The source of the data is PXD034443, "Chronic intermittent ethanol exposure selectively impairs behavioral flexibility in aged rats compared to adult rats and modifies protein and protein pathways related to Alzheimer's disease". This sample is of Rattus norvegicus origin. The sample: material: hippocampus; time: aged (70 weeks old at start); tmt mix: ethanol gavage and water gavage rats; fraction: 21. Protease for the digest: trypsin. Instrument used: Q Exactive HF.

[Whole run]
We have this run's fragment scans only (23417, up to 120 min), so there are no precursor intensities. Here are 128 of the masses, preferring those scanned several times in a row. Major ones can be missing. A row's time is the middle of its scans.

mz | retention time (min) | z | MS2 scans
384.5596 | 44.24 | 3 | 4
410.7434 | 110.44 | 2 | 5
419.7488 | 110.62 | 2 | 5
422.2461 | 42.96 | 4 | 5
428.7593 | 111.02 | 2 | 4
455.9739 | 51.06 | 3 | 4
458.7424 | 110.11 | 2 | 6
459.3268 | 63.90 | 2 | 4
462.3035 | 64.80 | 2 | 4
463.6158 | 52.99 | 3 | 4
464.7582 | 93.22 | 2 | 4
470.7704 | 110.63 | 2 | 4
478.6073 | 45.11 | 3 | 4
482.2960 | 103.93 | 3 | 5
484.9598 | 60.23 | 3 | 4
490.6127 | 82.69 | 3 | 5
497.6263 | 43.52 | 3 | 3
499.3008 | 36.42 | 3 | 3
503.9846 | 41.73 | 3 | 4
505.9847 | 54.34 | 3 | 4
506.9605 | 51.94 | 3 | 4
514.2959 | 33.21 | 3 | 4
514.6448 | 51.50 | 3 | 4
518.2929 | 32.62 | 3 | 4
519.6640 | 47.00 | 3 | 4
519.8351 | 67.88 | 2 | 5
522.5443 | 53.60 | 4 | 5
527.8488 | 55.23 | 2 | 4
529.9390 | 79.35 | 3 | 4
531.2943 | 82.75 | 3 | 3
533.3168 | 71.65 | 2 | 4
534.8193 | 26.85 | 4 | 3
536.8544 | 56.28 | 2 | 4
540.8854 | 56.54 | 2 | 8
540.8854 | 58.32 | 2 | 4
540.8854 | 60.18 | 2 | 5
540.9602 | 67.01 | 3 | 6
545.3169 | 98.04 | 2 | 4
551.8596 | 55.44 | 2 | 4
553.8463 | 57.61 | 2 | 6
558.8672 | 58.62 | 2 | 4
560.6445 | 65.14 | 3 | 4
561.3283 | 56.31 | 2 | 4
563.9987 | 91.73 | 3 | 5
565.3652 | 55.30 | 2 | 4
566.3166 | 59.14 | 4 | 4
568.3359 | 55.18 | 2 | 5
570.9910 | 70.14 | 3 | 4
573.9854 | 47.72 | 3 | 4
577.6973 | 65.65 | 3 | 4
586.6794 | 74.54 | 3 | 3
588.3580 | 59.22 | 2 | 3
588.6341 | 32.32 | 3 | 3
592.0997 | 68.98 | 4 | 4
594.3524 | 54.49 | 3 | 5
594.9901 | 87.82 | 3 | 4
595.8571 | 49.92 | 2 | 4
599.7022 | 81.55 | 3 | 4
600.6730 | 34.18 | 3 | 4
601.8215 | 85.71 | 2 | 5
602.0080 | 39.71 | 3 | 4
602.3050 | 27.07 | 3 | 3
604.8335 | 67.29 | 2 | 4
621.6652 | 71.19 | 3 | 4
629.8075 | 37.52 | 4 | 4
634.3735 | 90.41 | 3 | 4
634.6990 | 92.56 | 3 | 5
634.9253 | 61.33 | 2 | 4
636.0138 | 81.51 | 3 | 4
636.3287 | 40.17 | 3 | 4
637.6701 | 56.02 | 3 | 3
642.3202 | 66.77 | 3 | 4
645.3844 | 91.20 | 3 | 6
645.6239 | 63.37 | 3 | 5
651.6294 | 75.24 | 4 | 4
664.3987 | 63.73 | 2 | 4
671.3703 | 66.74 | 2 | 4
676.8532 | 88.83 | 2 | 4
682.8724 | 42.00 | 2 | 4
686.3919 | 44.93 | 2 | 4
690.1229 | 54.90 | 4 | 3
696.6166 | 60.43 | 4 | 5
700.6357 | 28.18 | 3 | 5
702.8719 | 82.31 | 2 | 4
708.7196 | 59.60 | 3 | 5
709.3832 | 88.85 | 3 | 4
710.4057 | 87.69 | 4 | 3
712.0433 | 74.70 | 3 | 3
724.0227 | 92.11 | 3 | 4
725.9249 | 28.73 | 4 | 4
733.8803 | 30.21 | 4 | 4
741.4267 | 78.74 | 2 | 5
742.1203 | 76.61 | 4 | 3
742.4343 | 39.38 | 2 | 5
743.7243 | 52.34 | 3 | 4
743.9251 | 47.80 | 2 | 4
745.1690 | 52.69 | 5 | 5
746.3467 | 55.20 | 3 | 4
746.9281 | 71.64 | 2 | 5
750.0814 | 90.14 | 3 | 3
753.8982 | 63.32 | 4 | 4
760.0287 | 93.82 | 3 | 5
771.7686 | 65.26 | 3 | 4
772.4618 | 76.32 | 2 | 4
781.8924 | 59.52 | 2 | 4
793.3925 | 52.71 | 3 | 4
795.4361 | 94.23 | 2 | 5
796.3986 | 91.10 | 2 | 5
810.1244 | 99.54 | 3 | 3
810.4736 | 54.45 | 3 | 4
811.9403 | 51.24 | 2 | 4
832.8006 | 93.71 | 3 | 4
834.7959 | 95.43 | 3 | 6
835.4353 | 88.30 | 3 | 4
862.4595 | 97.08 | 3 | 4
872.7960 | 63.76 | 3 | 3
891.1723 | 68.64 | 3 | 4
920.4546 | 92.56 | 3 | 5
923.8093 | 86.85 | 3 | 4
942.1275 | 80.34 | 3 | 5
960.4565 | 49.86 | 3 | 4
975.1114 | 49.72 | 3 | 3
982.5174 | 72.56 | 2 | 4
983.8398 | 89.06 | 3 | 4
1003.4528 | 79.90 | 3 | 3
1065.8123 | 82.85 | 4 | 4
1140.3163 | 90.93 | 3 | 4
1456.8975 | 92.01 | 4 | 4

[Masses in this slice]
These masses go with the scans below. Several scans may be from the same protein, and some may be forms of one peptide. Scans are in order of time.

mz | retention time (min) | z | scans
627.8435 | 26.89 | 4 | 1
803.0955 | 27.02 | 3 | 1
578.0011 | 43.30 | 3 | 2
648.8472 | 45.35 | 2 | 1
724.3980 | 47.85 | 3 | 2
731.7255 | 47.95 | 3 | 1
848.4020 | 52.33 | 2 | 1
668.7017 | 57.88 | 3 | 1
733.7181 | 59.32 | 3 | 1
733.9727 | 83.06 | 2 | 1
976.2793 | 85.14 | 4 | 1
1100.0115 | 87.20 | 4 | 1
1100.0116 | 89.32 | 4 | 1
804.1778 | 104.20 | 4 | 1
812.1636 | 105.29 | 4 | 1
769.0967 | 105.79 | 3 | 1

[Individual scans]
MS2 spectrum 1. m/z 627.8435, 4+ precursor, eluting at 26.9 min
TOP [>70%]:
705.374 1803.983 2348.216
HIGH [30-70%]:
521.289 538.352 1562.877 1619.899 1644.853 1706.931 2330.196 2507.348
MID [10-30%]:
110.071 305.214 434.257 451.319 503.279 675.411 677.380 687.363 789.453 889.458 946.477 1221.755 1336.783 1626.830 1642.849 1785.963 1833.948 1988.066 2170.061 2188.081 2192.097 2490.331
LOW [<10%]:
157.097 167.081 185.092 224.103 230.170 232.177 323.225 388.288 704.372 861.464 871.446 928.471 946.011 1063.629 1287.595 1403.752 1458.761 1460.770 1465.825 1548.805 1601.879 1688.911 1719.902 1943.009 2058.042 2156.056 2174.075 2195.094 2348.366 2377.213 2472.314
Proposed peptides:
1. [TMTpro]-ESPSPSGPEDK[TMTpro]NHSK[TMTpro] (prob. 0.99)
Protein: MAP7 domain-containing protein 1 (Map7d1, A0A8I5ZM56)
Explained peaks: Imm-H (110.07) | internal SP-CO (157.10) | internal SP-H2O (167.08) | internal SP (185.09) | whole tag (305.21) | b1 (434.26) | y1 (451.32) | b2-H2O (503.28) | b2 (521.29) | y2 (538.35) | y3 (675.41) | a4 (677.38) | b4-H2O (687.36) | b4 (705.37) | y4 (789.45) | a6 (861.46) | b6-H2O (871.45) | b6 (889.46) | b7-H2O (928.47) | y12^2+ (946.01) | b7 (946.48) | y5 (1221.76) | b10 (1287.60) | y6 (1336.78) | y7 (1465.83) | y8 (1562.88) | y9-H2O (1601.88) | y9 (1619.90) | y10-H2O (1688.91) | y10 (1706.93) | b11 (1719.90) | y11-H2O (1785.96) | y11 (1803.98) | b12 (1833.95) | y13 (1988.07) | b14 (2058.04)

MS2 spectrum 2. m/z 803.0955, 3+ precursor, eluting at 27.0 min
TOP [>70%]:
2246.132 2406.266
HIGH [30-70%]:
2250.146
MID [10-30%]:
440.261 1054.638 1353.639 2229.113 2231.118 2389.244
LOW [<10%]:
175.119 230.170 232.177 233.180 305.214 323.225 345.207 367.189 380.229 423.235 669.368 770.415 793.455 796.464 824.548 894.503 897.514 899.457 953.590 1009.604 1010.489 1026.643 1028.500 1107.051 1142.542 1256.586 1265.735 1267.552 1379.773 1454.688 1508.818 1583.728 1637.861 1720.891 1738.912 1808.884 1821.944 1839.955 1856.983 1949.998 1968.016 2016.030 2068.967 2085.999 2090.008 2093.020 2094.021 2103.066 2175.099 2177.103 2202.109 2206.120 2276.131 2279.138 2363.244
Proposed peptides:
1. [TMTpro]-SK[TMTpro]ETPNNEETTQPPAR (prob. 0.99)
Protein: A-kinase anchor protein 13 (Akap13, F1M3G7)
Explained peaks: y1 (175.12) | whole tag (305.21) | y4-NH3 (423.24) | y4 (440.26) | y6 (669.37) | y7 (770.42) | b2 (824.55) | y8 (899.46) | b3 (953.59) | y9-H2O (1010.49) | a4 (1026.64) | y9 (1028.50) | b4 (1054.64) | y10 (1142.54) | y11 (1256.59) | b6 (1265.74) | y12 (1353.64) | b7 (1379.77) | y13 (1454.69) | b8 (1508.82) | y14 (1583.73) | b9 (1637.86) | b10-H2O (1720.89) | b10 (1738.91) | b11-H2O (1821.94) | b11 (1839.96) | b12-H2O (1950.00) | b12 (1968.02) | y15 (2016.03)

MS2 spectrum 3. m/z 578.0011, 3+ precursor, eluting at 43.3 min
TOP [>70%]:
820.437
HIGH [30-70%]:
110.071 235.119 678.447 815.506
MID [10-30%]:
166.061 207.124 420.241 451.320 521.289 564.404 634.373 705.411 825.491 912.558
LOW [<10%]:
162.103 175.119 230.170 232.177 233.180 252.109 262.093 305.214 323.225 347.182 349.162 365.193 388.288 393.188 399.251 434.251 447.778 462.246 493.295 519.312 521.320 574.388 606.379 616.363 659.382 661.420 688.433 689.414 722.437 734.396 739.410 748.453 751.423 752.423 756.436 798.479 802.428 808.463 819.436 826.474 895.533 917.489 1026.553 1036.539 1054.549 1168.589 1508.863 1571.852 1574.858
Proposed peptides:
1. [TMTpro]-DTIADPHNLK[TMTpro] (prob. 0.99)
Protein: Oxaloacetate tautomerase Fahd2a, mitochondrial (Fahd2a, B2RYW9)
Explained peaks: Imm-H (110.07) | internal PH-CO (207.12) | internal PH (235.12) | internal HN (252.11) | whole tag (305.21) | internal PHN (349.16) | internal HNL (365.19) | b1 (420.24) | y1 (451.32) | internal PHNL (462.25) | a2 (493.30) | b2 (521.29) | y2 (564.40) | a3 (606.38) | b3-H2O (616.36) | b3 (634.37) | y3-NH3 (661.42) | y3 (678.45) | b4 (705.41) | y4-NH3 (798.48) | b5-H2O (802.43) | y4 (815.51) | b5 (820.44) | y5-NH3 (895.53) | y5 (912.56) | b6 (917.49) | a7 (1026.55) | b7-H2O (1036.54) | b7 (1054.55) | b8 (1168.59)

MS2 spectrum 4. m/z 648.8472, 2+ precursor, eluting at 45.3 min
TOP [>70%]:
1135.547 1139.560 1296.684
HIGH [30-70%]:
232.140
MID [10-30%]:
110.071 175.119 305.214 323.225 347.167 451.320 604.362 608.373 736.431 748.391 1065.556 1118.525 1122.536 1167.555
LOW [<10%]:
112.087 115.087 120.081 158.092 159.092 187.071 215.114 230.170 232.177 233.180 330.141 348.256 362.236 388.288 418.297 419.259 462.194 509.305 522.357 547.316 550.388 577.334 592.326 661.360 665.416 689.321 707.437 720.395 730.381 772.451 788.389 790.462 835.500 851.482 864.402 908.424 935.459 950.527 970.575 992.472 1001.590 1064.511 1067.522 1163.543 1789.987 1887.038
Proposed peptides:
1. [TMTpro]-GFVQVDDGR (prob. 0.99)
Protein: Arginine--tRNA ligase, cytoplasmic (Rars1, P40329)
Explained peaks: Imm-R-NH3 (112.09) | Imm-F (120.08) | y1-NH3 (158.09) | y1 (175.12) | y2-NH3 (215.11) | y2 (232.14) | whole tag (305.21) | y3-NH3 (330.14) | y3 (347.17) | b1 (362.24) | y4 (462.19) | b2 (509.31) | b3 (608.37) | y6 (689.32) | b4 (736.43) | y7 (788.39) | b5 (835.50) | y8 (935.46) | b6 (950.53) | b7 (1065.56) | prec (1296.68)

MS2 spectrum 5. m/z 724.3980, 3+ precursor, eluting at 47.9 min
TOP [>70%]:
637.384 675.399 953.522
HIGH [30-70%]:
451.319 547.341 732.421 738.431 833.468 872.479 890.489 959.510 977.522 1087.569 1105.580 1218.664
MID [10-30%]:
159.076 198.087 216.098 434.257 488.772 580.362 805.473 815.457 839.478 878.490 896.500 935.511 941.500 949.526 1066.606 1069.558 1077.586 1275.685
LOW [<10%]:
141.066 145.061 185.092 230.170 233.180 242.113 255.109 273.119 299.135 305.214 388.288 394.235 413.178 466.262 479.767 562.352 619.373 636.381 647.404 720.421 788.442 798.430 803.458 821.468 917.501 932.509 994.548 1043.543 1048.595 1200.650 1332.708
Proposed peptides:
1. [TMTpro]-ELQGTGSQLGGTTGEK[TMTpro] (prob. 0.99)
Protein: Translation initiation factor eIF2B subunit delta (Eif2b4, Q63186)
Explained peaks: internal GT-H2O (141.07) | internal GS (145.06) | internal GT (159.08) | internal SQ-H2O (198.09) | internal SQ (216.10) | internal GSQ-H2O (255.11) | internal GSQ (273.12) | whole tag (305.21) | b1 (434.26) | y1 (451.32) | b2 (547.34) | y2-H2O (562.35) | y2 (580.36) | y3-H2O (619.37) | y3 (637.38) | a3 (647.40) | b3 (675.40) | y4-H2O (720.42) | b4 (732.42) | y4 (738.43) | a5 (805.47) | b5-H2O (815.46) | y5-H2O (821.47) | b5 (833.47) | y5 (839.48) | b6-H2O (872.48) | y6-H2O (878.49) | b6 (890.49) | y6 (896.50) | y7-H2O (935.51) | a7 (949.53) | y7 (953.52) | b7-H2O (959.51) | b7 (977.52) | y8-H2O (1048.60) | y8 (1066.61) | a8 (1077.59) | b8-H2O (1087.57) | b8 (1105.58) | b9-H2O (1200.65) | b9 (1218.66) | b10 (1275.69) | b11 (1332.71)

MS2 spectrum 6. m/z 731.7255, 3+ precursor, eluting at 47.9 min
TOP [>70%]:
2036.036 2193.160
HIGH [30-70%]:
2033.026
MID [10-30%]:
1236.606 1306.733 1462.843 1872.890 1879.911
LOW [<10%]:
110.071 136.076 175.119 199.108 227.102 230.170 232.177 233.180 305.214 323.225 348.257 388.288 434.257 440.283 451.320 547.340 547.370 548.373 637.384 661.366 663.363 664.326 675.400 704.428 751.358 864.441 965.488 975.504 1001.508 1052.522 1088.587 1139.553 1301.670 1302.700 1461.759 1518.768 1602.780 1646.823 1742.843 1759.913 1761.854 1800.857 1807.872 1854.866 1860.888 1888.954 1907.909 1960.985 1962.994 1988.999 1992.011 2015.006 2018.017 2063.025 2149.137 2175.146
Proposed peptides:
1. [TMTpro]-ELQGTGSQLGGTTGEK[TMTpro] with a sodium ion in place of a proton (+21.982 Da); the site is not settled (prob. 0.40)
Protein: Translation initiation factor eIF2B subunit delta (Eif2b4, Q63186), if the peptide is right
Explained peaks: whole tag (305.21) | b1 (434.26) | y1 (451.32) | b2 (547.34) | b3 (675.40) | y7 (975.50) | y8 (1088.59) | y12 (1461.76) | y13 (1518.77) | y14 (1646.82) | b15 (1742.84) | y15 (1759.91) | prec (2193.16)

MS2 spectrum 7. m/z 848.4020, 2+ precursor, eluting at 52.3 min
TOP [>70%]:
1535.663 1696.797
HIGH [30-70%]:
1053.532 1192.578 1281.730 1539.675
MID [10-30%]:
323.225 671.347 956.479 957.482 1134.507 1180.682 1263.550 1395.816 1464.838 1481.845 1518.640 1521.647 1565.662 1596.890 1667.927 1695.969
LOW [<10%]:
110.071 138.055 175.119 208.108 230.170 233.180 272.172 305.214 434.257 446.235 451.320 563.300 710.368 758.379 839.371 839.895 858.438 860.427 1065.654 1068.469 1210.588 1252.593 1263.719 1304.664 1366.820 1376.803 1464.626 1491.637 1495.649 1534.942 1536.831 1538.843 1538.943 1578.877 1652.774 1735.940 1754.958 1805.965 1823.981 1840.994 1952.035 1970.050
Proposed peptides:
1. [TMTpro]-EEFFTTSSC[Carbamidomethyl]AGR (prob. 0.90)
Protein: tRNA wybutosine-synthesizing protein 3 homolog (Tyw3, D3ZHR8)
Explained peaks: y1 (175.12) | whole tag (305.21) | b1 (434.26) | b2 (563.30) | b3 (710.37) | y8 (839.37) | prec-NH3^2+ (839.90)

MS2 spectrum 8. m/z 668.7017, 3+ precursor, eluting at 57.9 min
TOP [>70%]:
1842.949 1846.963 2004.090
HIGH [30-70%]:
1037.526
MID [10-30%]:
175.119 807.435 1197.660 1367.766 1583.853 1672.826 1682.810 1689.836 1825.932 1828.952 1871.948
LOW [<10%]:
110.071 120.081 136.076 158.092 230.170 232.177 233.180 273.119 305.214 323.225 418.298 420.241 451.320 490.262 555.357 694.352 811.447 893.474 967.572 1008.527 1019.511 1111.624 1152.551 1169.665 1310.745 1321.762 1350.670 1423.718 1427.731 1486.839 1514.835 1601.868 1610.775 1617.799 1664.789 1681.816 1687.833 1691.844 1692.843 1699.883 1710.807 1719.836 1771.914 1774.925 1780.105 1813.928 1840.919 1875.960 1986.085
Proposed peptides:
1. [TMTpro]-DK[TMTpro]DTEIGFSLDR (prob. 0.99)
Protein: Protein GPR107 (Gpr107, D3ZWZ9)
Explained peaks: Imm-F (120.08) | y1-NH3 (158.09) | y1 (175.12) | y2-NH3 (273.12) | whole tag (305.21) | b1 (420.24) | y4 (490.26) | y6 (694.35) | y7 (807.44) | b3 (967.57) | y9-H2O (1019.51) | y9 (1037.53) | y10 (1152.55) | a5 (1169.67) | b5 (1197.66) | b6 (1310.75) | b7 (1367.77) | a8 (1486.84) | b8 (1514.84) | b9-H2O (1583.85) | b9 (1601.87) | prec (2004.09)

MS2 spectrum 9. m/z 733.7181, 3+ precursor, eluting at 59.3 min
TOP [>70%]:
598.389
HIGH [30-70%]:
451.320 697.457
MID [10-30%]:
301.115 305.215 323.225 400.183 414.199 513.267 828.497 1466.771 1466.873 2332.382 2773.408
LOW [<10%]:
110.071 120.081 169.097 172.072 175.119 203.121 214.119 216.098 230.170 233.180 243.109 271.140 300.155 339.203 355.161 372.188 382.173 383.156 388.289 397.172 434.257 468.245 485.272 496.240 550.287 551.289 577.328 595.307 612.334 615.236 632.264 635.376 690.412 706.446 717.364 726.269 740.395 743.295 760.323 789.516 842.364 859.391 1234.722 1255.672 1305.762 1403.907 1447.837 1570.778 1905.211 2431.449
Proposed peptides:
1. VNGEIVQSSNTNQMVFK[TMTpro] (prob. 0.99)
Protein: Oxaloacetate tautomerase Fahd2a, mitochondrial (Fahd2a, B2RYW9)
Explained peaks: Imm-F (120.08) | internal NG (172.07) | b2 (214.12) | internal QS (216.10) | internal NQ (243.11) | b3 (271.14) | internal GEI (300.16) | internal NGE (301.12) | whole tag (305.22) | a4 (372.19) | b4-H2O (382.17) | b4-NH3 (383.16) | b4 (400.18) | internal NGEI (414.20) | y1 (451.32) | a5 (485.27) | b5-NH3 (496.24) | b5 (513.27) | y7-H2O^2+ (577.33) | b6-NH3 (595.31) | y2 (598.39) | b6 (612.33) | y3 (697.46) | b7 (740.40) | y4 (828.50) | y11-NH3 (1570.78)

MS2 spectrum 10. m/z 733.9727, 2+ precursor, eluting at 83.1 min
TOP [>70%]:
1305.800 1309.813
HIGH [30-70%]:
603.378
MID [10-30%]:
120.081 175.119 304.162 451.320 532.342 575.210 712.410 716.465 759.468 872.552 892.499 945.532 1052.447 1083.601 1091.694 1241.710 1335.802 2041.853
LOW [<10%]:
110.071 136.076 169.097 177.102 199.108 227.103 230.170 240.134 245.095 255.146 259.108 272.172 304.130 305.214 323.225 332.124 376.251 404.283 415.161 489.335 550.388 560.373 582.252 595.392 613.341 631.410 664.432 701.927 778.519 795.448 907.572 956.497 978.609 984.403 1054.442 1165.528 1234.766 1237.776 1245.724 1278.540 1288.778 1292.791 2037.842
Proposed peptides:
1. [TMTpro]-ALAAQLPLIPR (prob. 0.99)
Protein: Oxaloacetate tautomerase Fahd2a, mitochondrial (Fahd2a, B2RYW9)
Explained peaks: y1 (175.12) | y2-NH3 (255.15) | y2 (272.17) | whole tag (305.21) | b1 (376.25) | b2 (489.34) | b3 (560.37) | y5 (595.39) | b4 (631.41) | b5 (759.47) | b6 (872.55) | y8 (907.57) | y9 (978.61) | y10 (1091.69)
Likely co-fragmented peptide: [TMTpro]-VQALNDVGFAPEPAAVMGHSGEDLPM[Oxidation]VAPGNVR/5 at m/z 733.97, with b2 (532.34) | b3 (603.38) | y6 (613.34) | y7 (712.41) | b4 (716.47) | b6 (945.53) | y9 (956.50)

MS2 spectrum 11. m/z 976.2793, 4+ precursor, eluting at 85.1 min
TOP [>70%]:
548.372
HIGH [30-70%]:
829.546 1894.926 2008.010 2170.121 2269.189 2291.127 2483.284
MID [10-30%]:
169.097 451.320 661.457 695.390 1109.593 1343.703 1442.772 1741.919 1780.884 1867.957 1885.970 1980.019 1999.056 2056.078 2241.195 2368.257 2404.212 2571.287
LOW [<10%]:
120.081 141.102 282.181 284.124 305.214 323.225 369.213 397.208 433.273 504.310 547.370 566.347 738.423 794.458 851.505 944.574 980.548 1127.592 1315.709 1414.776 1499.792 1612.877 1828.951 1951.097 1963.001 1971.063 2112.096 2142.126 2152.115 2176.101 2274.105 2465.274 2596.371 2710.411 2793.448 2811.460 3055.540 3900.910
Proposed peptides:
1. [TMTpro]-QAPHLEEPHVGLESGIGGGVVDLNTFDPALPK[TMTpro] (prob. 0.99)
Protein: Oxaloacetate tautomerase Fahd2a, mitochondrial (Fahd2a, B2RYW9)
Explained peaks: Imm-F (120.08) | internal AP-CO (141.10) | internal AP (169.10) | internal PAL (282.18) | internal DPA (284.12) | whole tag (305.21) | internal DPAL (397.21) | b1 (433.27) | y1 (451.32) | b2 (504.31) | y2 (548.37) | y3 (661.46) | b4 (738.42) | y5 (829.55) | b5 (851.51) | y6 (944.57) | b6 (980.55) | b7 (1109.59) | a9 (1315.71) | b9 (1343.70) | a10 (1414.78) | b10 (1442.77) | b11 (1499.79) | b12 (1612.88) | b13 (1741.92) | b14 (1828.95) | b15-H2O (1867.96) | b15 (1885.97) | a16 (1971.06) | b16 (1999.06) | b17 (2056.08) | a19 (2142.13) | b19-H2O (2152.12) | b19 (2170.12) | a20 (2241.20) | b20 (2269.19) | b21 (2368.26) | b22-H2O (2465.27) | b22 (2483.28) | b23 (2596.37) | b24 (2710.41) | b25-H2O (2793.45) | b25 (2811.46) | b27-H2O (3055.54)

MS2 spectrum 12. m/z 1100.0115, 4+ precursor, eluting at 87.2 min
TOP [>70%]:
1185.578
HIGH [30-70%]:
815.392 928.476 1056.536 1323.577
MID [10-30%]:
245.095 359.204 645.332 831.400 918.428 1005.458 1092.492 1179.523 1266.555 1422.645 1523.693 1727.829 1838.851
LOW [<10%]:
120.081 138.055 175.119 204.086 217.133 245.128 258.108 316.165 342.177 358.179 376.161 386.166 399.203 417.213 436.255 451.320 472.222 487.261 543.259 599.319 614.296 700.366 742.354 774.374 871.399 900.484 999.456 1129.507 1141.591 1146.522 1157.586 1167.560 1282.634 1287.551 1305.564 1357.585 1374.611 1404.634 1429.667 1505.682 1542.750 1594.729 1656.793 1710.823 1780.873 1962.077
Proposed peptides:
1. [TMTpro]-MYTDIQEPM[Oxidation]LNAAQEQFGGNPFATVGSSSSSGEGTQPSR (prob. 0.99)
Protein: Ubiquilin 2 (Ubqln2, D4AA63)
Explained peaks: Imm-F (120.08) | y1 (175.12) | internal PF-CO (217.13) | internal PM[Oxidation] (245.10) | internal PF (245.13) | internal QE (258.11) | internal PFA (316.17) | y3-NH3 (342.18) | internal PM[Oxidation]L (358.18) | y3 (359.20) | internal FGGN (376.16) | internal QEQ (386.17) | internal PFAT (417.21) | b1 (436.26) | internal PM[Oxidation]LN (472.22) | y4 (487.26) | internal PM[Oxidation]LNA (543.26) | b2 (599.32) | internal PM[Oxidation]LNAA (614.30) | y6 (645.33) | b3 (700.37) | y7 (774.37) | b4 (815.39) | y8 (831.40) | y18^2+ (871.40) | a5 (900.48) | y9 (918.43) | b5 (928.48) | y10 (1005.46) | b6 (1056.54) | y11 (1092.49) | a7 (1157.59) | b7-H2O (1167.56) | y12 (1179.52) | b7 (1185.58) | y13 (1266.56) | b8 (1282.63) | y14-H2O (1305.56) | y14 (1323.58) | y15-H2O (1404.63) | y15 (1422.65) | b9 (1429.67) | y16-H2O (1505.68) | y16 (1523.69) | b10 (1542.75) | y17 (1594.73) | b11 (1656.79) | b12 (1727.83) | y19 (1838.85)

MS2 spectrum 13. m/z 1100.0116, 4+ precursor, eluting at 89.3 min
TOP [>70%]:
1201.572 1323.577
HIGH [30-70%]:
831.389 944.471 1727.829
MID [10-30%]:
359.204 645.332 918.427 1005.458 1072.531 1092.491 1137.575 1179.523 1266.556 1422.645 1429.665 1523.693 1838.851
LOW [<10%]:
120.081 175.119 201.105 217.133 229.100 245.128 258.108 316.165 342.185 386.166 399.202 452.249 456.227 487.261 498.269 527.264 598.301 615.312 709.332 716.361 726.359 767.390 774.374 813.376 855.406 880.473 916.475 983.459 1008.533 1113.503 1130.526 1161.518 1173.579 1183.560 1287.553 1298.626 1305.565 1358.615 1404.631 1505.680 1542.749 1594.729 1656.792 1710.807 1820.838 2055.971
Same precursor as scan 12, but 2 min later. A modification may sit on another residue here, which would move the fragments between the two sites. The peaks in common include that scan's y11, y12, y13, y14, y15, y16, y17 and y19.
Proposed peptides:
1. [TMTpro]-M[Oxidation]YTDIQEPMLNAAQEQFGGNPFATVGSSSSSGEGTQPSR (prob. 0.95)
Protein: Ubiquilin 2 (Ubqln2, D4AA63)
Explained peaks: Imm-F (120.08) | y1 (175.12) | internal PM-CO (201.11) | internal PF-CO (217.13) | internal PM (229.10) | internal PF (245.13) | internal QE (258.11) | internal PFA (316.17) | internal PML (342.19) | y3 (359.20) | internal QEQ (386.17) | b1 (452.25) | internal PMLN (456.23) | y4 (487.26) | internal PMLNA (527.26) | internal PMLNAA (598.30) | b2 (615.31) | y6 (645.33) | b3 (716.36) | b4-CH4SO (767.39) | y7 (774.37) | b4-H2O (813.38) | b4 (831.39) | b5-CH4SO (880.47) | a5 (916.48) | y9 (918.43) | b5 (944.47) | y10 (1005.46) | b6-CH4SO (1008.53) | b6 (1072.53) | y11 (1092.49) | b7-CH4SO (1137.58) | y12-H2O (1161.52) | a7 (1173.58) | y12 (1179.52) | b7-H2O (1183.56) | b7 (1201.57) | y13 (1266.56) | b8 (1298.63) | y14-H2O (1305.57) | y14 (1323.58) | y15-H2O (1404.63) | y15 (1422.65) | b9 (1429.67) | y16-H2O (1505.68) | y16 (1523.69) | b10 (1542.75) | y17 (1594.73) | b11 (1656.79) | b12-NH3 (1710.81) | b12 (1727.83) | y19-H2O (1820.84) | y19 (1838.85) | b15 (2055.97)

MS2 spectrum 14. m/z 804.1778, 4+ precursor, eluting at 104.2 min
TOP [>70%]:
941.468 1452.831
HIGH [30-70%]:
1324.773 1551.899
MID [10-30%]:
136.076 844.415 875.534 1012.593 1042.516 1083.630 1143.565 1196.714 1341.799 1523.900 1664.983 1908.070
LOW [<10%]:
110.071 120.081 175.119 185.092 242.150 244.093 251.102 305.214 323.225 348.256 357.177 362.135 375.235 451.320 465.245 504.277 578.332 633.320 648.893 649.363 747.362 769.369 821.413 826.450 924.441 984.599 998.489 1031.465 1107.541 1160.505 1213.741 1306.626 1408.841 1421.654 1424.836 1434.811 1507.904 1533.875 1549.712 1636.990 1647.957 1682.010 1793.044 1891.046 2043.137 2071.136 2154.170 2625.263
Proposed peptides:
1. [TMTpro]-C[Carbamidomethyl]IALLHALQQVIQDYTTPPNEELSR (prob. 0.99)
Protein: Translation initiation factor eIF2B subunit delta (Eif2b4, Q63186)
Explained peaks: Imm-H (110.07) | Imm-Y (136.08) | y1 (175.12) | internal LQ (242.15) | internal QD (244.09) | whole tag (305.21) | internal IQD (357.18) | y3 (375.24) | b1 (465.25) | y4 (504.28) | b2 (578.33) | y5 (633.32) | b3 (649.36) | y6 (747.36) | y7 (844.42) | b5 (875.53) | y8-NH3 (924.44) | y8 (941.47) | a6 (984.60) | b6 (1012.59) | y9 (1042.52) | b7 (1083.63) | y10 (1143.57) | b8 (1196.71) | y11 (1306.63) | b9 (1324.77) | y12 (1421.65) | a10 (1424.84) | b10-H2O (1434.81) | b10 (1452.83) | a11 (1523.90) | b11-H2O (1533.88) | y13 (1549.71) | b11 (1551.90) | a12 (1636.99) | b12-NH3 (1647.96) | b12 (1664.98) | b13 (1793.04) | b14-NH3 (1891.05) | b14 (1908.07) | a15 (2043.14) | b15 (2071.14) | b16-H2O (2154.17)

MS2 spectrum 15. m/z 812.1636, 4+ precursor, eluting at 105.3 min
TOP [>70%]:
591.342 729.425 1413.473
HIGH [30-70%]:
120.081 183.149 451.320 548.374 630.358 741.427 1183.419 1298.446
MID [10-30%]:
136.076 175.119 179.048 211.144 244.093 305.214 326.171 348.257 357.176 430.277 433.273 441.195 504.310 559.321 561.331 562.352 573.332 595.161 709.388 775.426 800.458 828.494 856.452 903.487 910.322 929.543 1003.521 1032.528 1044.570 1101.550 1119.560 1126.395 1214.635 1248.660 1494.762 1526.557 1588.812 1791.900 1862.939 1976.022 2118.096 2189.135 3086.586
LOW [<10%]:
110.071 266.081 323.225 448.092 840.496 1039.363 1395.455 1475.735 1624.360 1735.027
Proposed peptides:
1. [TMTpro]-QASPSQESIDQLVYM[Oxidation]GFDTVVAEAALR (prob. 0.99)
Protein: Negative regulator of ubiquitin-like proteins 1 (Nub1, A0ABK0LZ87)
Explained peaks: Imm-F (120.08) | Imm-Y (136.08) | y1 (175.12) | internal DQ (244.09) | whole tag (305.21) | internal IDQ (357.18) | y4 (430.28) | b1 (433.27) | b2 (504.31) | y5 (559.32) | b3-H2O (573.33) | b3 (591.34) | y6 (630.36) | y7 (729.43) | b5 (775.43) | y8 (828.49) | b6 (903.49) | y9 (929.54) | b7 (1032.53) | y10 (1044.57) | b8-H2O (1101.55) | b8 (1119.56) | b9-H2O (1214.64) | y12 (1248.66) | b11 (1475.74) | y14-CH4SO (1494.76) | b12 (1588.81)

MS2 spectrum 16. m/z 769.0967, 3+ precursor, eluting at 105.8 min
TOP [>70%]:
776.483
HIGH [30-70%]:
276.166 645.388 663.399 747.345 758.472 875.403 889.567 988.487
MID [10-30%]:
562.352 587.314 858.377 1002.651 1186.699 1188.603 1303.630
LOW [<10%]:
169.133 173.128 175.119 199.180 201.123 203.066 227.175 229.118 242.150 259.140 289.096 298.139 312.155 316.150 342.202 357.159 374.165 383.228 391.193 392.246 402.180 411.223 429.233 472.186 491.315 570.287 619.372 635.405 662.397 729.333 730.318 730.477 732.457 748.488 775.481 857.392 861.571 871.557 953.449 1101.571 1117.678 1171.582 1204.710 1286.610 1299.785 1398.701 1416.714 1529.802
Proposed peptides:
1. [TMTpro]-SVATLILDSLLQC[Carbamidomethyl]PVDTR (prob. 0.99)
Protein: Actin related protein 10 (Actr10, A0A8I6A8R4)
Explained peaks: internal SL-CO (173.13) | y1 (175.12) | internal LI-CO (199.18) | internal SL (201.12) | internal DS (203.07) | internal LI (227.18) | internal LD (229.12) | internal LQ (242.15) | y2-NH3 (259.14) | y2 (276.17) | internal QC[Carbamidomethyl] (289.10) | internal LDS-H2O (298.14) | internal PVD (312.16) | internal LDS (316.15) | internal ILD (342.20) | internal C[Carbamidomethyl]PV (357.16) | y3-NH3 (374.17) | y3 (391.19) | b1 (392.25) | internal LQC[Carbamidomethyl] (402.18) | internal ILDS (429.23) | internal C[Carbamidomethyl]PVD (472.19) | b2 (491.32) | b3 (562.35) | y5-NH3 (570.29) | y5 (587.31) | a4 (635.41) | b4-H2O (645.39) | b4 (663.40) | y6-H2O (729.33) | y6-NH3 (730.32) | y6 (747.35) | a5 (748.49) | b5-H2O (758.47) | b5 (776.48) | y7-H2O (857.39) | y7-NH3 (858.38) | a6 (861.57) | b6-H2O (871.56) | y7 (875.40) | b6 (889.57) | y8 (988.49) | b7 (1002.65) | y9 (1101.57) | b8 (1117.68) | y10-NH3 (1171.58) | b9-H2O (1186.70) | y10 (1188.60) | b9 (1204.71) | y11-NH3 (1286.61) | b10-H2O (1299.79) | y11 (1303.63) | y12-H2O (1398.70) | y12 (1416.71) | y13 (1529.80)

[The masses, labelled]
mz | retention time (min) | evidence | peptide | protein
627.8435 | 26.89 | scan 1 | [TMTpro]-ESPSPSGPEDK[TMTpro]NHSK[TMTpro] | Map7d1
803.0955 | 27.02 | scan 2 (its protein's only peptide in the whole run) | [TMTpro]-SK[TMTpro]ETPNNEETTQPPAR | Akap13 (rests on one peptide)
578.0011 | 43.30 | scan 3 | [TMTpro]-DTIADPHNLK[TMTpro] | Fahd2a
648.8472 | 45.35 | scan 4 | [TMTpro]-GFVQVDDGR | Rars1
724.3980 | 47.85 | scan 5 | [TMTpro]-ELQGTGSQLGGTTGEK[TMTpro] | Eif2b4
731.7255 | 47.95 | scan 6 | [TMTpro]-ELQGTGSQLGGTTGEK[TMTpro] + a sodium ion in place of a proton (+21.982 Da) (site open) (only a guess) | Eif2b4, if the peptide is right
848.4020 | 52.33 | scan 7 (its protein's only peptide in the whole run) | [TMTpro]-EEFFTTSSC[Carbamidomethyl]AGR | Tyw3 (rests on one peptide)
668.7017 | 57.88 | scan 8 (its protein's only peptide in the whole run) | [TMTpro]-DK[TMTpro]DTEIGFSLDR | Gpr107 (rests on one peptide)
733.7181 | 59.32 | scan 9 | VNGEIVQSSNTNQMVFK[TMTpro] | Fahd2a
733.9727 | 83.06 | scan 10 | [TMTpro]-ALAAQLPLIPR | Fahd2a
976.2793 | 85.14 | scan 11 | [TMTpro]-QAPHLEEPHVGLESGIGGGVVDLNTFDPALPK[TMTpro] | Fahd2a
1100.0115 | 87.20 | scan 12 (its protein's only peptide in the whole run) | [TMTpro]-MYTDIQEPM[Oxidation]LNAAQEQFGGNPFATVGSSSSSGEGTQPSR | Ubqln2 (rests on one peptide)
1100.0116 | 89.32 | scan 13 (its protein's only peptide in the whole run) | [TMTpro]-M[Oxidation]YTDIQEPMLNAAQEQFGGNPFATVGSSSSSGEGTQPSR | Ubqln2 (rests on one peptide)
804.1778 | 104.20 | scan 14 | [TMTpro]-C[Carbamidomethyl]IALLHALQQVIQDYTTPPNEELSR | Eif2b4
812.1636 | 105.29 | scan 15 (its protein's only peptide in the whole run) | [TMTpro]-QASPSQESIDQLVYM[Oxidation]GFDTVVAEAALR | Nub1 (rests on one peptide)
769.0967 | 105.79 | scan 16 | [TMTpro]-SVATLILDSLLQC[Carbamidomethyl]PVDTR | Actr10

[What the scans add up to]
- Scans 3, 9, 10 and 11: 4 peptides of Oxaloacetate tautomerase Fahd2a, mitochondrial (Fahd2a, B2RYW9). These scans cover residues 33-64, 83-93, 224-233 and 238-254 of its 313 residues.
- Scans 5 and 14: 2 peptides of Translation initiation factor eIF2B subunit delta (Eif2b4, Q63186). These scans cover residues 75-90 and 227-251 of its 524 residues. Scan 6 may belong here too.